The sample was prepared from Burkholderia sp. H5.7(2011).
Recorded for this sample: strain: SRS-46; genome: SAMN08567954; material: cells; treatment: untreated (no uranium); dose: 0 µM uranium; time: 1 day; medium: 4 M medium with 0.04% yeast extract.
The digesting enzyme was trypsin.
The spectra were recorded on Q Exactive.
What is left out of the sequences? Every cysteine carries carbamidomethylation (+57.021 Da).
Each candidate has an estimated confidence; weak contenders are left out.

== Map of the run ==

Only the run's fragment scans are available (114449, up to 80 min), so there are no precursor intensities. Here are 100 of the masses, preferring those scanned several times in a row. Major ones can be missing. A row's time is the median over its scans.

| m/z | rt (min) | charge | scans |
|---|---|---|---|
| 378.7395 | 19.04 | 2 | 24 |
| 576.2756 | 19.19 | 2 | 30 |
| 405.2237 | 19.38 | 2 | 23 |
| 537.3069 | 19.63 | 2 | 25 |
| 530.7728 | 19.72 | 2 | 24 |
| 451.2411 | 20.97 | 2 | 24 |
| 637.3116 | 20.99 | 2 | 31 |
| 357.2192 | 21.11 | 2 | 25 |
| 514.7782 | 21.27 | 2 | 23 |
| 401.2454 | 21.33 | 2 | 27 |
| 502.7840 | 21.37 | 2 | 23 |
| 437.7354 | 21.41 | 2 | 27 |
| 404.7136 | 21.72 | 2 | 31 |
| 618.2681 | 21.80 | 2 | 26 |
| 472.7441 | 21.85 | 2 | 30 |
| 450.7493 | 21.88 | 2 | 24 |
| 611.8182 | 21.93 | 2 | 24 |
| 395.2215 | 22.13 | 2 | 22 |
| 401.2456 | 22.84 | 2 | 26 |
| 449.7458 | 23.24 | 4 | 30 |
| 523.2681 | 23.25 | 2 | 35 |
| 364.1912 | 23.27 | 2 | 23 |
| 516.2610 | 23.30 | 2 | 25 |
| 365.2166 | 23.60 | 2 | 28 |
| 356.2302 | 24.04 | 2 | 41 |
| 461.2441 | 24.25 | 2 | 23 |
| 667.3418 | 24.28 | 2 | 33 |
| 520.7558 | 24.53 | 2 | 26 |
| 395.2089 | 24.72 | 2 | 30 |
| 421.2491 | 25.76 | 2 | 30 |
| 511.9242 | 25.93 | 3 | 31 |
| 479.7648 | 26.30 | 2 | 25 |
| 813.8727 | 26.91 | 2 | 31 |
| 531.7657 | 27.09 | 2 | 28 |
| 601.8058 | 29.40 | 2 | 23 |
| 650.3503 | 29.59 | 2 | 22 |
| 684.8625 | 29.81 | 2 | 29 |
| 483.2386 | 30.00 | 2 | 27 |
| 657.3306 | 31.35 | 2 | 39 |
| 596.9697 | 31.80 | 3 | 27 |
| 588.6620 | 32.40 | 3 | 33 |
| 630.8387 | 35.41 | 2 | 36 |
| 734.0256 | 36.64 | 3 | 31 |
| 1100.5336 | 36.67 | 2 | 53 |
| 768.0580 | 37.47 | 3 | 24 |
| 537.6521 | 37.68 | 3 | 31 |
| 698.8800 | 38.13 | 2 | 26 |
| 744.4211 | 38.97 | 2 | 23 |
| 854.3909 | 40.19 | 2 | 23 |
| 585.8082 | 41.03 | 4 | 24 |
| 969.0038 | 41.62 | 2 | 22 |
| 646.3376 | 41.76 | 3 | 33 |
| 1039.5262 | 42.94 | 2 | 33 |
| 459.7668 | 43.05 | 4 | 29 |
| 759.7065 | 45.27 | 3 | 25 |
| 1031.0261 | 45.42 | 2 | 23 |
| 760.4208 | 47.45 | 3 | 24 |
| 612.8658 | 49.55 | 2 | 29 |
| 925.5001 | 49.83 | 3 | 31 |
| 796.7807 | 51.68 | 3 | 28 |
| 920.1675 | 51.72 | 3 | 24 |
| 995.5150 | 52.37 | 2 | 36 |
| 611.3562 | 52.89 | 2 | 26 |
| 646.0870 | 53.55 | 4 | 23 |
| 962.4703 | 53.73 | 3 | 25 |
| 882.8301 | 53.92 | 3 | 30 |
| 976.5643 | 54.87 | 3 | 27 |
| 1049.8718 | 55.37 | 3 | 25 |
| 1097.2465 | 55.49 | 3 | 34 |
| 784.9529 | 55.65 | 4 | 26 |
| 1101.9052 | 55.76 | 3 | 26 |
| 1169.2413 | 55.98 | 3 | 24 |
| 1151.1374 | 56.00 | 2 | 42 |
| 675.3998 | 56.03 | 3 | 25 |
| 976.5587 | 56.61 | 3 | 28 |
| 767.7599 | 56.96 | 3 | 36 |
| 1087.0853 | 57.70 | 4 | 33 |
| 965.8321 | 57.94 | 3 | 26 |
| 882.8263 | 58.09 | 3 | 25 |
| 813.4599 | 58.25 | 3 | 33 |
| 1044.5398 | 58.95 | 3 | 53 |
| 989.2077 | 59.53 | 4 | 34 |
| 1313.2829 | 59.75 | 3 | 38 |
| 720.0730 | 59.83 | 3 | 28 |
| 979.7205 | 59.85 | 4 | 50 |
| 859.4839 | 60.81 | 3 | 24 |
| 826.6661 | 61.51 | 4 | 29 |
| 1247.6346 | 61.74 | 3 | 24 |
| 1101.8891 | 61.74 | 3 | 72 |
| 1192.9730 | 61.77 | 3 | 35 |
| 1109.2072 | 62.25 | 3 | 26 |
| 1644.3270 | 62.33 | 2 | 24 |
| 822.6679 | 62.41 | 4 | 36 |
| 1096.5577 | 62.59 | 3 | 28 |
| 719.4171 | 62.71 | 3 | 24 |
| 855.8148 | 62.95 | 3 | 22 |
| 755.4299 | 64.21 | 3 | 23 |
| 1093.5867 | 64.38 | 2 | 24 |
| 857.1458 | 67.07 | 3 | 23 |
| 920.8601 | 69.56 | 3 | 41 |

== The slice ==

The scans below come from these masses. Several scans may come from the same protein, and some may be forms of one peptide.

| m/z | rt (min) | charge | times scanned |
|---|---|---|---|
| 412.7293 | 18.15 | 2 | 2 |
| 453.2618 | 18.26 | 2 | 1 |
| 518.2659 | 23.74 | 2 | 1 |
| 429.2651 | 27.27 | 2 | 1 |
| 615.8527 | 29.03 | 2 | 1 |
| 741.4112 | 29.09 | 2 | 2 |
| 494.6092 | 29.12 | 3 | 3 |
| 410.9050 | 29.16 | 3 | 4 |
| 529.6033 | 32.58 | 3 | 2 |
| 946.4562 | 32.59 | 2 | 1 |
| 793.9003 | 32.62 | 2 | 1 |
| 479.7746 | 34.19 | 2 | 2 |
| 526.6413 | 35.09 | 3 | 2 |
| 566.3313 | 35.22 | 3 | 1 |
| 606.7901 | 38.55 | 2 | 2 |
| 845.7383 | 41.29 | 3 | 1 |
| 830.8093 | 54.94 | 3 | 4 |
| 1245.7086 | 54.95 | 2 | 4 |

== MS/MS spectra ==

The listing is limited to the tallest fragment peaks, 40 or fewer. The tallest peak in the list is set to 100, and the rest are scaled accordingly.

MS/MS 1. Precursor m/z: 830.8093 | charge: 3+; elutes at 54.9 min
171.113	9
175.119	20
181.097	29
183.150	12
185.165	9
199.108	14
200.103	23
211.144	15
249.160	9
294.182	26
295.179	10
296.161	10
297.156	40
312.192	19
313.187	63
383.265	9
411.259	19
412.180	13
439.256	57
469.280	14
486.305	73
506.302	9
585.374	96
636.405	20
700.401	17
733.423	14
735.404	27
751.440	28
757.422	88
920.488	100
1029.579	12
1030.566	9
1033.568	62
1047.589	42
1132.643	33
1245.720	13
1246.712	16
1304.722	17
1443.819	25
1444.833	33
Fragment annotation:
y1+ 175.119
y4+ 486.305
y5+ 585.374
y6+ 700.401
y7+ 757.422
y8+ 920.488
y9+ 1033.568
y10+ 1132.643
y11+ 1245.720
y13+ 1443.819
b2+ 200.103
b3+ 313.187
b6+ 636.405
b7+ 751.440
b10+ 1047.589
y4-NH3+ 469.280
b3-H2O+ 295.179
b3-NH3+ 296.161
b5-NH3+ 506.302
b7-H2O+ 733.423
b10-H2O+ 1029.579
b10-NH3+ 1030.566
PT-CO internal 171.113
PT-H2O internal 181.097
LP-CO internal 183.150
PT internal 199.108
LP internal 211.144
PTL-H2O internal 294.182
PAQ internal 297.156
PTL internal 312.192
PTLV internal 411.259
PLLD internal 439.256
y13+ M+1 1444.833
First choice: QALPLLDPAQPTLVLYGDVPLTR, 99%

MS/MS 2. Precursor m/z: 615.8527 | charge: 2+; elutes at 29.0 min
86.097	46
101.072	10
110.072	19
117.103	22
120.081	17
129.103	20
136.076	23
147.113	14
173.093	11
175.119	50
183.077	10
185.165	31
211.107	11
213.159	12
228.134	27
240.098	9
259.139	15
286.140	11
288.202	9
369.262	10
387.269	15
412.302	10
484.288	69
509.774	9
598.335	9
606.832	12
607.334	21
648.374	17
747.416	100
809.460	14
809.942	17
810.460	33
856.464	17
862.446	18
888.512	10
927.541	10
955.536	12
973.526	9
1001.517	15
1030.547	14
Fragment annotation:
y1+ 175.119
y7+ 747.416
y8+ 862.446
y9++ 509.774
b2+ 213.159
b3+ 369.262
b4+ 484.288
b8+ 856.464
b9+ 955.536
y2-NH3+ 259.139
y9-NH3+ 1001.517
a2+ 185.165
a9+ 927.541
precursor-NH3++ 607.334
L/I immonium 86.097
F immonium 120.081
First choice: IVRDPAGFVTR, 99%

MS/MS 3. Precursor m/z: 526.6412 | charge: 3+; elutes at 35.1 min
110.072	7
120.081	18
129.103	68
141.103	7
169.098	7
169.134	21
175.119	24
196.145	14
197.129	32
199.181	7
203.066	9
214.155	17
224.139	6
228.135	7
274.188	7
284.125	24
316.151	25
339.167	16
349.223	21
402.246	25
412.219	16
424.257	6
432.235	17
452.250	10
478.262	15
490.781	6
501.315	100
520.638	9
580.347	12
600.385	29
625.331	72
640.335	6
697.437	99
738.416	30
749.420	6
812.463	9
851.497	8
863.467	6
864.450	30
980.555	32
Fragment annotation:
y1+ 175.119
y2+ 274.188
y3+ 402.246
y4+ 501.315
y5+ 600.385
y6+ 697.437
y6++ 349.223
y7+ 812.463
y9+ 980.555
y9++ 490.781
b2-H2O+ 224.139
b3-H2O+ 339.167
b4-H2O+ 452.250
b5-H2O+ 580.347
b7-NH3+ 749.420
b8-H2O+ 863.467
b8-NH3+ 864.450
b8-H2O++ 432.235
a2+ 214.155
precursor-H2O+++ 520.638
PA-CO internal 141.103
PA internal 169.098
PV-CO internal 169.134
PV internal 197.129
VQ internal 228.135
PAD internal 284.125
KPAD internal 412.219
PVVQ internal 424.257
First choice: QLDLKPADPVVQVR, 99%

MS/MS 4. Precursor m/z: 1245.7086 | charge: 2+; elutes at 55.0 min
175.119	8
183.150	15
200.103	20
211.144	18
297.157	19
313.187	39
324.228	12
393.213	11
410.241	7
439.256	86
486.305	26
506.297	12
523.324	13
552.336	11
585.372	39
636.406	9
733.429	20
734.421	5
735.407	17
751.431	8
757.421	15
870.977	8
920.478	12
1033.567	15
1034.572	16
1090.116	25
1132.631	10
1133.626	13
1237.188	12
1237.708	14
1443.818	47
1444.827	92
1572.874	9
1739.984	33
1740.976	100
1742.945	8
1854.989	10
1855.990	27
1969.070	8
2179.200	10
The same neutral mass as scan 1, in a different charge state and at about the same time. Recurring here: that scan's y1+, y4+, y5+, y7+, y8+, y9+, y10+ and y13+.
Fragment annotation:
y1+ 175.119
y4+ 486.305
y5+ 585.372
y7+ 757.421
y8+ 920.478
y9+ 1033.567
y10+ 1132.631
y13+ 1443.818
y16+ 1739.984
y17+ 1854.989
b2+ 200.103
b3+ 313.187
b4+ 410.241
b5+ 523.324
b6+ 636.406
b7+ 751.431
b4-NH3+ 393.213
b5-NH3+ 506.297
b7-H2O+ 733.429
precursor-NH3++ 1237.188
LP-CO internal 183.150
LP internal 211.144
PAQ internal 297.157
LPL internal 324.228
PLLD internal 439.256
y9+ M+1 1034.572
y10+ M+1 1133.626
First choice: QALPLLDPAQPTLVLYGDVPLTR, 99%

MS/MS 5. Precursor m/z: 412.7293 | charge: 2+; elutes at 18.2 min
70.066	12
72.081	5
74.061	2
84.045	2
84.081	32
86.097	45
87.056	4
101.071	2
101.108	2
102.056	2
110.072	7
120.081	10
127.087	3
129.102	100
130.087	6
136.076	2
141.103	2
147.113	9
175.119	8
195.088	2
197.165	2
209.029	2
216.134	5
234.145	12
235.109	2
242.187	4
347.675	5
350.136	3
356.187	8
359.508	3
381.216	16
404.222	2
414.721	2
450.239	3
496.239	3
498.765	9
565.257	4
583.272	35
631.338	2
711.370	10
Fragment annotation:
y1+ 147.113
y2+ 234.145
y3+ 381.216
y4+ 496.239
y5+ 583.272
y6+ 711.370
y6++ 356.187
b2+ 242.187
y1-H2O+ 129.102
y1-NH3+ 130.087
y2-H2O+ 216.134
y5-H2O+ 565.257
y6-NH3++ 347.675
FS internal 235.109
SDF internal 350.136
K-NH3 immonium 84.081
L/I immonium 86.097
K immonium 101.108
F immonium 120.081
First choice: LKSDFSK, 99%

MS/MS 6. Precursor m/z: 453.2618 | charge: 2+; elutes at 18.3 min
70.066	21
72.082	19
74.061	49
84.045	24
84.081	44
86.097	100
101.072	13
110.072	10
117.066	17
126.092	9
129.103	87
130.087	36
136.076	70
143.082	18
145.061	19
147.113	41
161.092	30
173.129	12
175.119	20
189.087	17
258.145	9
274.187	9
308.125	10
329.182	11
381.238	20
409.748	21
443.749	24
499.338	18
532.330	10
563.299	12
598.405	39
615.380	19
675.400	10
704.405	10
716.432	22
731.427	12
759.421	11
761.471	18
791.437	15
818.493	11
Fragment annotation:
y1+ 147.113
y4+ 499.338
y5+ 598.405
y6+ 761.471
y6++ 381.238
y7+ 818.493
y7++ 409.748
b2+ 145.061
b3+ 308.125
b5+ 563.299
b7+ 759.421
y1-H2O+ 129.103
y1-NH3+ 130.087
a2+ 117.066
P immonium 70.066
V immonium 72.082
K-NH3 immonium 84.081
Y immonium 136.076
First choice: SGYVRPVK, 99%

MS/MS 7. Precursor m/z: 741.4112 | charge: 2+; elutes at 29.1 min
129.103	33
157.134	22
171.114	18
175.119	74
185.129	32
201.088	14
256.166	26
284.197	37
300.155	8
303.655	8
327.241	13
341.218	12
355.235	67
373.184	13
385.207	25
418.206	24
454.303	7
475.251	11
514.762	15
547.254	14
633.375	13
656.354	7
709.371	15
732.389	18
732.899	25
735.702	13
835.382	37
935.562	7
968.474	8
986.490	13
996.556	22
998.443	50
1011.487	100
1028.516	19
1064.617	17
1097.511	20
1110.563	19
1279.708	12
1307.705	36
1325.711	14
Fragment annotation:
y1+ 175.119
y3+ 418.206
y4+ 547.254
y8+ 1028.516
y8++ 514.762
y11++ 656.354
b2+ 171.114
b3+ 284.197
b4+ 355.235
b5+ 454.303
b9+ 935.562
b10+ 1064.617
b12+ 1307.705
y8-NH3+ 1011.487
y9-NH3+ 1110.563
a4+ 327.241
a12+ 1279.708
precursor-NH3++ 732.899
AL-CO internal 157.134
AL internal 185.129
ALA internal 256.166
First choice: VALAVPVREENER, 99%

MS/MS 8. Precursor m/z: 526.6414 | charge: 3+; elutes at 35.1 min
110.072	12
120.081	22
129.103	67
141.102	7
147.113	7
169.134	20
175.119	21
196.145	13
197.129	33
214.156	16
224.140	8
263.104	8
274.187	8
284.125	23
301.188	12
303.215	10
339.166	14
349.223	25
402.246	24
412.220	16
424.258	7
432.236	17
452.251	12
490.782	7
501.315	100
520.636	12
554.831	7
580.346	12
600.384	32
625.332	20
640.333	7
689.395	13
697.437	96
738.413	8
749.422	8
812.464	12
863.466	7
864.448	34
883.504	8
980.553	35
The same precursor as scan 3 and at about the same time. Recurring here: that scan's y3+, y4+, y5+, y6+, y6++, y7+, y9+ and y9++.
Fragment annotation:
y1+ 175.119
y2+ 274.187
y3+ 402.246
y4+ 501.315
y5+ 600.384
y6+ 697.437
y6++ 349.223
y7+ 812.464
y8+ 883.504
y9+ 980.553
y9++ 490.782
y10++ 554.831
b2-H2O+ 224.140
b3-H2O+ 339.166
b4-H2O+ 452.251
b5-H2O+ 580.346
b7-NH3+ 749.422
b8-H2O+ 863.466
b8-NH3+ 864.448
b8-H2O++ 432.236
a2+ 214.156
precursor-H2O+++ 520.636
PV-CO internal 169.134
PV internal 197.129
PAD internal 284.125
KPAD internal 412.220
PVVQ internal 424.258
First choice: QLDLKPADPVVQVR, 99%

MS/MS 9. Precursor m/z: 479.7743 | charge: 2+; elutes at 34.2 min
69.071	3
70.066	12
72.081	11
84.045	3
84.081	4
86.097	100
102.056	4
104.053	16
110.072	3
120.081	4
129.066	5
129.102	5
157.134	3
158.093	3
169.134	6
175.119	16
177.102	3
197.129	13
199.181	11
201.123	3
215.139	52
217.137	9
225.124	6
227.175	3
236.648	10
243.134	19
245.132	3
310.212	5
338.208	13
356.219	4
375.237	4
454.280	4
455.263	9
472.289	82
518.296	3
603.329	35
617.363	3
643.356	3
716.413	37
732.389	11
Fragment annotation:
y1+ 175.119
y3+ 375.237
y4+ 472.289
y4++ 236.648
y5+ 603.329
y6+ 716.413
b2+ 243.134
b3+ 356.219
y1-NH3+ 158.093
y4-H2O+ 454.280
y4-NH3+ 455.263
b2-H2O+ 225.124
b3-H2O+ 338.208
a1+ 102.056
a2+ 215.139
II-CO internal 199.181
TV internal 201.123
IM-CO internal 217.137
II internal 227.175
IM internal 245.132
P immonium 70.066
V immonium 72.081
E-H2O immonium 84.045
L/I immonium 86.097
M immonium 104.053
First choice: EIIMPTVR, 99%

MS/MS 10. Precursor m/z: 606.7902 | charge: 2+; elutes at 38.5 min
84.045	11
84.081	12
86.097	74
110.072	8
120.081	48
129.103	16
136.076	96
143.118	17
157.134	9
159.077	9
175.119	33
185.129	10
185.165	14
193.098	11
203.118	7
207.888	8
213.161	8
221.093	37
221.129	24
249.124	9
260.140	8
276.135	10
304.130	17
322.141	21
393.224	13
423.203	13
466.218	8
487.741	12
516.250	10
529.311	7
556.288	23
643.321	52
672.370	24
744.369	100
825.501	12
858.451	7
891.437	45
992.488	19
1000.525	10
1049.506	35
Fragment annotation:
y1+ 175.119
y3+ 393.224
y4+ 556.288
y5+ 643.321
y6+ 744.369
y7+ 891.437
y8+ 992.488
y9+ 1049.506
b2+ 221.093
b3+ 322.141
y8-H2O++ 487.741
y9-H2O++ 516.250
b3-H2O+ 304.130
a2+ 193.098
GT internal 159.077
TF-CO internal 221.129
TF internal 249.124
F immonium 120.081
Y immonium 136.076
First choice: YGTFTSYAFR, 99%

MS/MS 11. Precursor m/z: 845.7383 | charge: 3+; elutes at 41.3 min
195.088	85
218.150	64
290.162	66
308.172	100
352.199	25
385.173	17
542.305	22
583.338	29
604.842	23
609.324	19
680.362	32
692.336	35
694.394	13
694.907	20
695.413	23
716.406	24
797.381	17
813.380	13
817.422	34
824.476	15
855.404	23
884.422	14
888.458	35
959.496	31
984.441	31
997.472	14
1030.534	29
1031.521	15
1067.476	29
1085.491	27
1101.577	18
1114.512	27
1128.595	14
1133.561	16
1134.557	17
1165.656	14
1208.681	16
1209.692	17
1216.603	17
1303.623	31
Fragment annotation:
y2+ 218.150
y5+ 609.324
y6+ 680.362
y7+ 817.422
y8+ 888.458
y9+ 959.496
y10+ 1030.534
y11+ 1101.577
y12+ 1216.603
y13+ 1303.623
y21++ 1114.512
b2+ 195.088
b3+ 308.172
b7+ 692.336
b8+ 855.404
b9+ 984.441
b10+ 1085.491
b3-H2O+ 290.162
b10-H2O+ 1067.476
PTAD internal 385.173
First choice: HGIPTADYETFSDAAAAHAYLDAK, 50%; else HGIPTADYETFSDAAAAHAYIDAK, 50%
The I/L forms fit the peaks equally well.

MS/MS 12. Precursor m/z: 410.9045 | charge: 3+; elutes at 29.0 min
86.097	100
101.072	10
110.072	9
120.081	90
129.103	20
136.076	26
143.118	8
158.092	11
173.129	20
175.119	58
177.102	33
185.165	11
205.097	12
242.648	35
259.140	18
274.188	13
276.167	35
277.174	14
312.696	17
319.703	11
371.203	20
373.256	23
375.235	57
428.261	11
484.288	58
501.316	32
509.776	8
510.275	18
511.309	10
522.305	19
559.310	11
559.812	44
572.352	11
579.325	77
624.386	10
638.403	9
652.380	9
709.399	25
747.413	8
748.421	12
Same neutral mass as scan 2, at another charge and at about the same time. Recurring here: scan 2's b4+, y1+, y7+ and y9++.
Fragment annotation:
y1+ 175.119
y2+ 276.167
y3+ 375.235
y4+ 522.305
y5+ 579.325
y7+ 747.413
y9++ 509.776
y10++ 559.310
b4+ 484.288
b4++ 242.648
b6+ 652.380
b7+ 709.399
y1-NH3+ 158.092
y2-NH3+ 259.140
a2+ 185.165
a6+ 624.386
GF-CO internal 177.102
GF internal 205.097
VRD internal 371.203
L/I immonium 86.097
F immonium 120.081
First choice: IVRDPAGFVTR, 99%

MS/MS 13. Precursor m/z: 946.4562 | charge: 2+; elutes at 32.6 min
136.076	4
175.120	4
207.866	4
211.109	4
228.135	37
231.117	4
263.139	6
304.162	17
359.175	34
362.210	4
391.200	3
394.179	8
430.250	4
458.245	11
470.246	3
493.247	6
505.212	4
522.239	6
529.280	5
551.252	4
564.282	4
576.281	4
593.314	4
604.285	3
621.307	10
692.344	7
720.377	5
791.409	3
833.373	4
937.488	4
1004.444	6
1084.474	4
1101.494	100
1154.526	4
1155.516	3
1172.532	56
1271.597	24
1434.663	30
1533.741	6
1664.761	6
Fragment annotation:
y1+ 175.120
y2+ 304.162
y8+ 833.373
y10+ 1004.444
y11+ 1101.494
y11++ 551.252
y12+ 1172.532
y13+ 1271.597
y14+ 1434.663
y15+ 1533.741
y16+ 1664.761
b2+ 228.135
b3+ 359.175
b4+ 458.245
b5+ 621.307
b6+ 720.377
b7+ 791.409
y11-NH3+ 1084.474
y12-H2O+ 1154.526
y12-NH3+ 1155.516
b2-NH3+ 211.109
b5-NH3+ 604.285
a4+ 430.250
a5+ 593.314
MV internal 231.117
VY internal 263.139
VYV internal 362.210
MVY internal 394.179
MVYV internal 493.247
QMVY internal 522.239
Y immonium 136.076
First choice: VQMVYVAPGNGGTAQDER, 99%

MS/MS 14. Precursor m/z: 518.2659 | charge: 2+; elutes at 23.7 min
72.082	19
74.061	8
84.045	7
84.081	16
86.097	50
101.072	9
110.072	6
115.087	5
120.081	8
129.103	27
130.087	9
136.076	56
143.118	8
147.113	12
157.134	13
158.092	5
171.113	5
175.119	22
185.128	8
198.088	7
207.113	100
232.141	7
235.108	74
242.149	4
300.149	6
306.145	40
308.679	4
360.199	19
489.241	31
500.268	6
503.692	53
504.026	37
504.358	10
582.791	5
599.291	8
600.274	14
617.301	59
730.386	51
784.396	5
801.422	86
Fragment annotation:
y1+ 175.119
y2+ 232.141
y3+ 360.199
y4+ 489.241
y5+ 617.301
y6+ 730.386
y7+ 801.422
b2+ 235.108
b3+ 306.145
y1-NH3+ 158.092
y5-H2O+ 599.291
y5-NH3+ 600.274
y5-H2O++ 300.149
y7-NH3+ 784.396
a2+ 207.113
AL-CO internal 157.134
AL internal 185.128
LQ internal 242.149
E-H2O immonium 84.045
L/I immonium 86.097
Q immonium 101.072
Y immonium 136.076
First choice: AYALQEQGR, 99%

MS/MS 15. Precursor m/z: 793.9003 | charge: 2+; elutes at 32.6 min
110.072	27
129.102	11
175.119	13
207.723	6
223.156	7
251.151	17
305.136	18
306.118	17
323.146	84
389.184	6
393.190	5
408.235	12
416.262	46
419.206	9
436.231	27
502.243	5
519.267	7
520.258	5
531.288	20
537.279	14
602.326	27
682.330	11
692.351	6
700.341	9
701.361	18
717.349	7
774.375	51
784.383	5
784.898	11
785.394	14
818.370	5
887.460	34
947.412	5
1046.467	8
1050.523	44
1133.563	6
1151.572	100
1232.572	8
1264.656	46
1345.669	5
Fragment annotation:
y1+ 175.119
y4+ 416.262
y5+ 531.288
y6+ 602.326
y7+ 717.349
y8+ 774.375
y9+ 887.460
y10+ 1050.523
y11+ 1151.572
y12+ 1264.656
y13++ 701.361
b3+ 323.146
b4+ 436.231
b5+ 537.279
b6+ 700.341
y11-H2O+ 1133.563
y13-H2O++ 692.351
b3-H2O+ 305.136
b3-NH3+ 306.118
b4-NH3+ 419.206
b5-H2O+ 519.267
b5-NH3+ 520.258
b6-H2O+ 682.330
a4+ 408.235
precursor-H2O++ 784.898
precursor-NH3++ 785.394
HL-CO internal 223.156
HL internal 251.151
H immonium 110.072
First choice: ANHLTYIGDADIGAR, 99%

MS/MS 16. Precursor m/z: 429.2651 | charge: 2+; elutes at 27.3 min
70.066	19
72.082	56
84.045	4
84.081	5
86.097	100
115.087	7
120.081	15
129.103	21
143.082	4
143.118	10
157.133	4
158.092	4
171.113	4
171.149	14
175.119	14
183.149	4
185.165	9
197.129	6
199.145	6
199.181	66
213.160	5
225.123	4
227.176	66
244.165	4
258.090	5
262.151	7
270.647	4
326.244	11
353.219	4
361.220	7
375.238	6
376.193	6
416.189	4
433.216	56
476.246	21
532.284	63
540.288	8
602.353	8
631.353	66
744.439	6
Fragment annotation:
y1+ 175.119
y4+ 376.193
y5+ 433.216
y6+ 532.284
y7+ 631.353
y8+ 744.439
b2+ 227.176
b3+ 326.244
y1-NH3+ 158.092
y5-NH3+ 416.189
a2+ 199.181
VV-CO internal 171.149
LV-CO internal 185.165
VV internal 199.145
LV internal 213.160
V immonium 72.082
L/I immonium 86.097
First choice: LLVVGSGGR, 99%

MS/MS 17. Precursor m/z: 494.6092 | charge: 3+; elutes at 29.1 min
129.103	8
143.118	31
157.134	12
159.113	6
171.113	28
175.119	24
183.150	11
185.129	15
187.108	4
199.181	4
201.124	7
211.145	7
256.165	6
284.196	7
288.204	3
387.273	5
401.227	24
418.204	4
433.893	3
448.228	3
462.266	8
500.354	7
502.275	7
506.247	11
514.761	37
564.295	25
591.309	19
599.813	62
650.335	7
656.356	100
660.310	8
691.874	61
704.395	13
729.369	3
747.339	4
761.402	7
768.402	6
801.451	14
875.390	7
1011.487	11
Same neutral mass as scan 7, at another charge and at about the same time. The peaks in common include scan 7's b2+, b3+, y1+, y3+, y8++ and y11++.
Fragment annotation:
y1+ 175.119
y3+ 418.204
y8++ 514.761
y9++ 564.295
y10++ 599.813
y11++ 656.356
y12++ 691.874
b2+ 171.113
b3+ 284.196
y8-NH3+ 1011.487
y8-NH3++ 506.247
a2+ 143.118
AL-CO internal 157.134
AL internal 185.129
ALA internal 256.165
First choice: VALAVPVREENER, 99%

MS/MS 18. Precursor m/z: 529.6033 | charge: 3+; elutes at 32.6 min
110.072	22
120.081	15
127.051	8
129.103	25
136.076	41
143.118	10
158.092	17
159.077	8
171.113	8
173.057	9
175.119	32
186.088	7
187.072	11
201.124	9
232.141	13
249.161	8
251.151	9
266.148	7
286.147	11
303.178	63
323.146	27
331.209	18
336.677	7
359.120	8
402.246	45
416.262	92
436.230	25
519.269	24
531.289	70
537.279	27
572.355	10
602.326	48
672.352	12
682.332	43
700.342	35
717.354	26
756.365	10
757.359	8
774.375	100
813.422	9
Same neutral mass as scan 15, at another charge and at about the same time. Recurring here: that scan's b5+, b6+, y1+, y4+, y5+, y6+, y7+ and y8+.
Fragment annotation:
y1+ 175.119
y3+ 303.178
y4+ 416.262
y5+ 531.289
y5++ 266.148
y6+ 602.326
y7+ 717.354
y8+ 774.375
b2+ 186.088
b3+ 323.146
b4+ 436.230
b5+ 537.279
b6+ 700.342
b7+ 813.422
y8-H2O+ 756.365
b5-H2O+ 519.269
b6-H2O+ 682.332
a2+ 158.092
a6+ 672.352
IG-CO internal 143.118
DA-CO internal 159.077
IG internal 171.113
GD internal 173.057
DA internal 187.072
HL internal 251.151
GDAD internal 359.120
H immonium 110.072
Y immonium 136.076
First choice: ANHLTYIGDADIGAR, 99%

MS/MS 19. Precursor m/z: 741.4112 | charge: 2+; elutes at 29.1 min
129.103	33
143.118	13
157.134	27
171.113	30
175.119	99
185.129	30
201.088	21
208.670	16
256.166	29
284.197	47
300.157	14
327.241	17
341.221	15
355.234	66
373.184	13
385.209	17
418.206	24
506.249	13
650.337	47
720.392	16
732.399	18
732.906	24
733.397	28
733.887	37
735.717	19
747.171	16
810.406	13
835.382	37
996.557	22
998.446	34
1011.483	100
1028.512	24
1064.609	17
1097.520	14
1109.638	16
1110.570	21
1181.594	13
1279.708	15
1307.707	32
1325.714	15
The same precursor as scan 7 and at about the same time. The peaks in common include scan 7's b2+, b3+, b4+, b10+, b12+, y1+, y3+ and y8+.
Fragment annotation:
y1+ 175.119
y3+ 418.206
y8+ 1028.512
b2+ 171.113
b3+ 284.197
b4+ 355.234
b10+ 1064.609
b12+ 1307.707
y8-NH3+ 1011.483
y8-NH3++ 506.249
y10-NH3+ 1181.594
a2+ 143.118
a4+ 327.241
a12+ 1279.708
precursor-H2O++ 732.399
AL-CO internal 157.134
AL internal 185.129
ALA internal 256.166
precursor-H2O++ M+1 732.906
First choice: VALAVPVREENER, 99%

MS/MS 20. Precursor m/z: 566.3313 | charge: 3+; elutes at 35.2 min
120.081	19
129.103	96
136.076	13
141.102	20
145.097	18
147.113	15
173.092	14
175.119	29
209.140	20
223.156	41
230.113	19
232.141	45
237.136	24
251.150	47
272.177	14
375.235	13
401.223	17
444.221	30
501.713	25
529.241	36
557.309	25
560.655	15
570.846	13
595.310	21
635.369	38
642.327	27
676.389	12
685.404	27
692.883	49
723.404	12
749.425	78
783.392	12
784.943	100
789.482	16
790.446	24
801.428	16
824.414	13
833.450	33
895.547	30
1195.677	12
Fragment annotation:
y1+ 175.119
y10++ 570.846
y11++ 635.369
y12++ 692.883
y13++ 749.425
y14++ 784.943
b7-H2O+ 723.404
precursor-NH3+++ 560.655
First choice: KAIDELAAENLVVRR, 90%

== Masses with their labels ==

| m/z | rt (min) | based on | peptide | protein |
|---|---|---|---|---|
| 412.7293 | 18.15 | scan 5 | LKSDFSK | purD |
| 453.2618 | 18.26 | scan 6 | SGYVRPVK | Uncharacterized protein (A0A108CEU9) |
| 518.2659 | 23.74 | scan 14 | AYALQEQGR | ribA |
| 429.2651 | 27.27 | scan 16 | LLVVGSGGR | purD |
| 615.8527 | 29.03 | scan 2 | IVRDPAGFVTR | Uncharacterized protein (A0A108CEU9) |
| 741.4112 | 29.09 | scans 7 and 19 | VALAVPVREENER | ribA |
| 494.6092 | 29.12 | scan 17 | VALAVPVREENER | ribA |
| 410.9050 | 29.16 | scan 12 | IVRDPAGFVTR | Uncharacterized protein (A0A108CEU9) |
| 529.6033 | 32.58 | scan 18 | ANHLTYIGDADIGAR | Uncharacterized protein (A0A108CEU9) |
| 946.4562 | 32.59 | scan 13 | VQMVYVAPGNGGTAQDER | purD |
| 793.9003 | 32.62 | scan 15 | ANHLTYIGDADIGAR | Uncharacterized protein (A0A108CEU9) |
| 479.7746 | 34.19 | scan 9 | EIIMPTVR | purD |
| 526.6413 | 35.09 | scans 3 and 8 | QLDLKPADPVVQVR | GntR family transcriptional regulator (A0A1B4PYX7) |
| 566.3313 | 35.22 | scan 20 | KAIDELAAENLVVRR | GntR family transcriptional regulator (A0A1B4PYX7) |
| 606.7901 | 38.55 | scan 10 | YGTFTSYAFR | ribA |
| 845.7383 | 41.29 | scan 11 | HGIPTADYETFSDAAAAHAYLDAK (I or L uncertain) | purD |
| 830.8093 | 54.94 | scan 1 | QALPLLDPAQPTLVLYGDVPLTR | Uncharacterized protein (A0A108CEU9) |
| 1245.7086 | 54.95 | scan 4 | QALPLLDPAQPTLVLYGDVPLTR | Uncharacterized protein (A0A108CEU9) |

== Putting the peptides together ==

- Scans 1, 2, 4, 6, 12, 15 and 18: 4 peptides of Uncharacterized protein (WM16_16375, A0A108CEU9, Burkholderia ubonensis). These scans cover residues 87-109, 141-151, 361-375 and 447-454 of its 457 residues.
- Scans 3, 8 and 20: 2 peptides of GntR family transcriptional regulator (WT26_24565, A0A1B4PYX7, Burkholderia cepacia). These scans cover residues 89-103 and 154-167 of its 278 residues.
- Scans 5, 9, 11, 13 and 16: 5 peptides of Phosphoribosylamine--glycine ligase (purD, A0AAW3N549, Burkholderia ubonensis). These scans cover residues 3-11, 25-42, 113-136, 248-255 and 301-307 of its 425 residues.
- Scans 7, 10, 14, 17 and 19: 3 peptides of GTP cyclohydrolase-2 (ribA, A0AA88YYK7, Burkholderia cepacia). These scans cover residues 32-41, 122-130 and 187-199 of its 216 residues.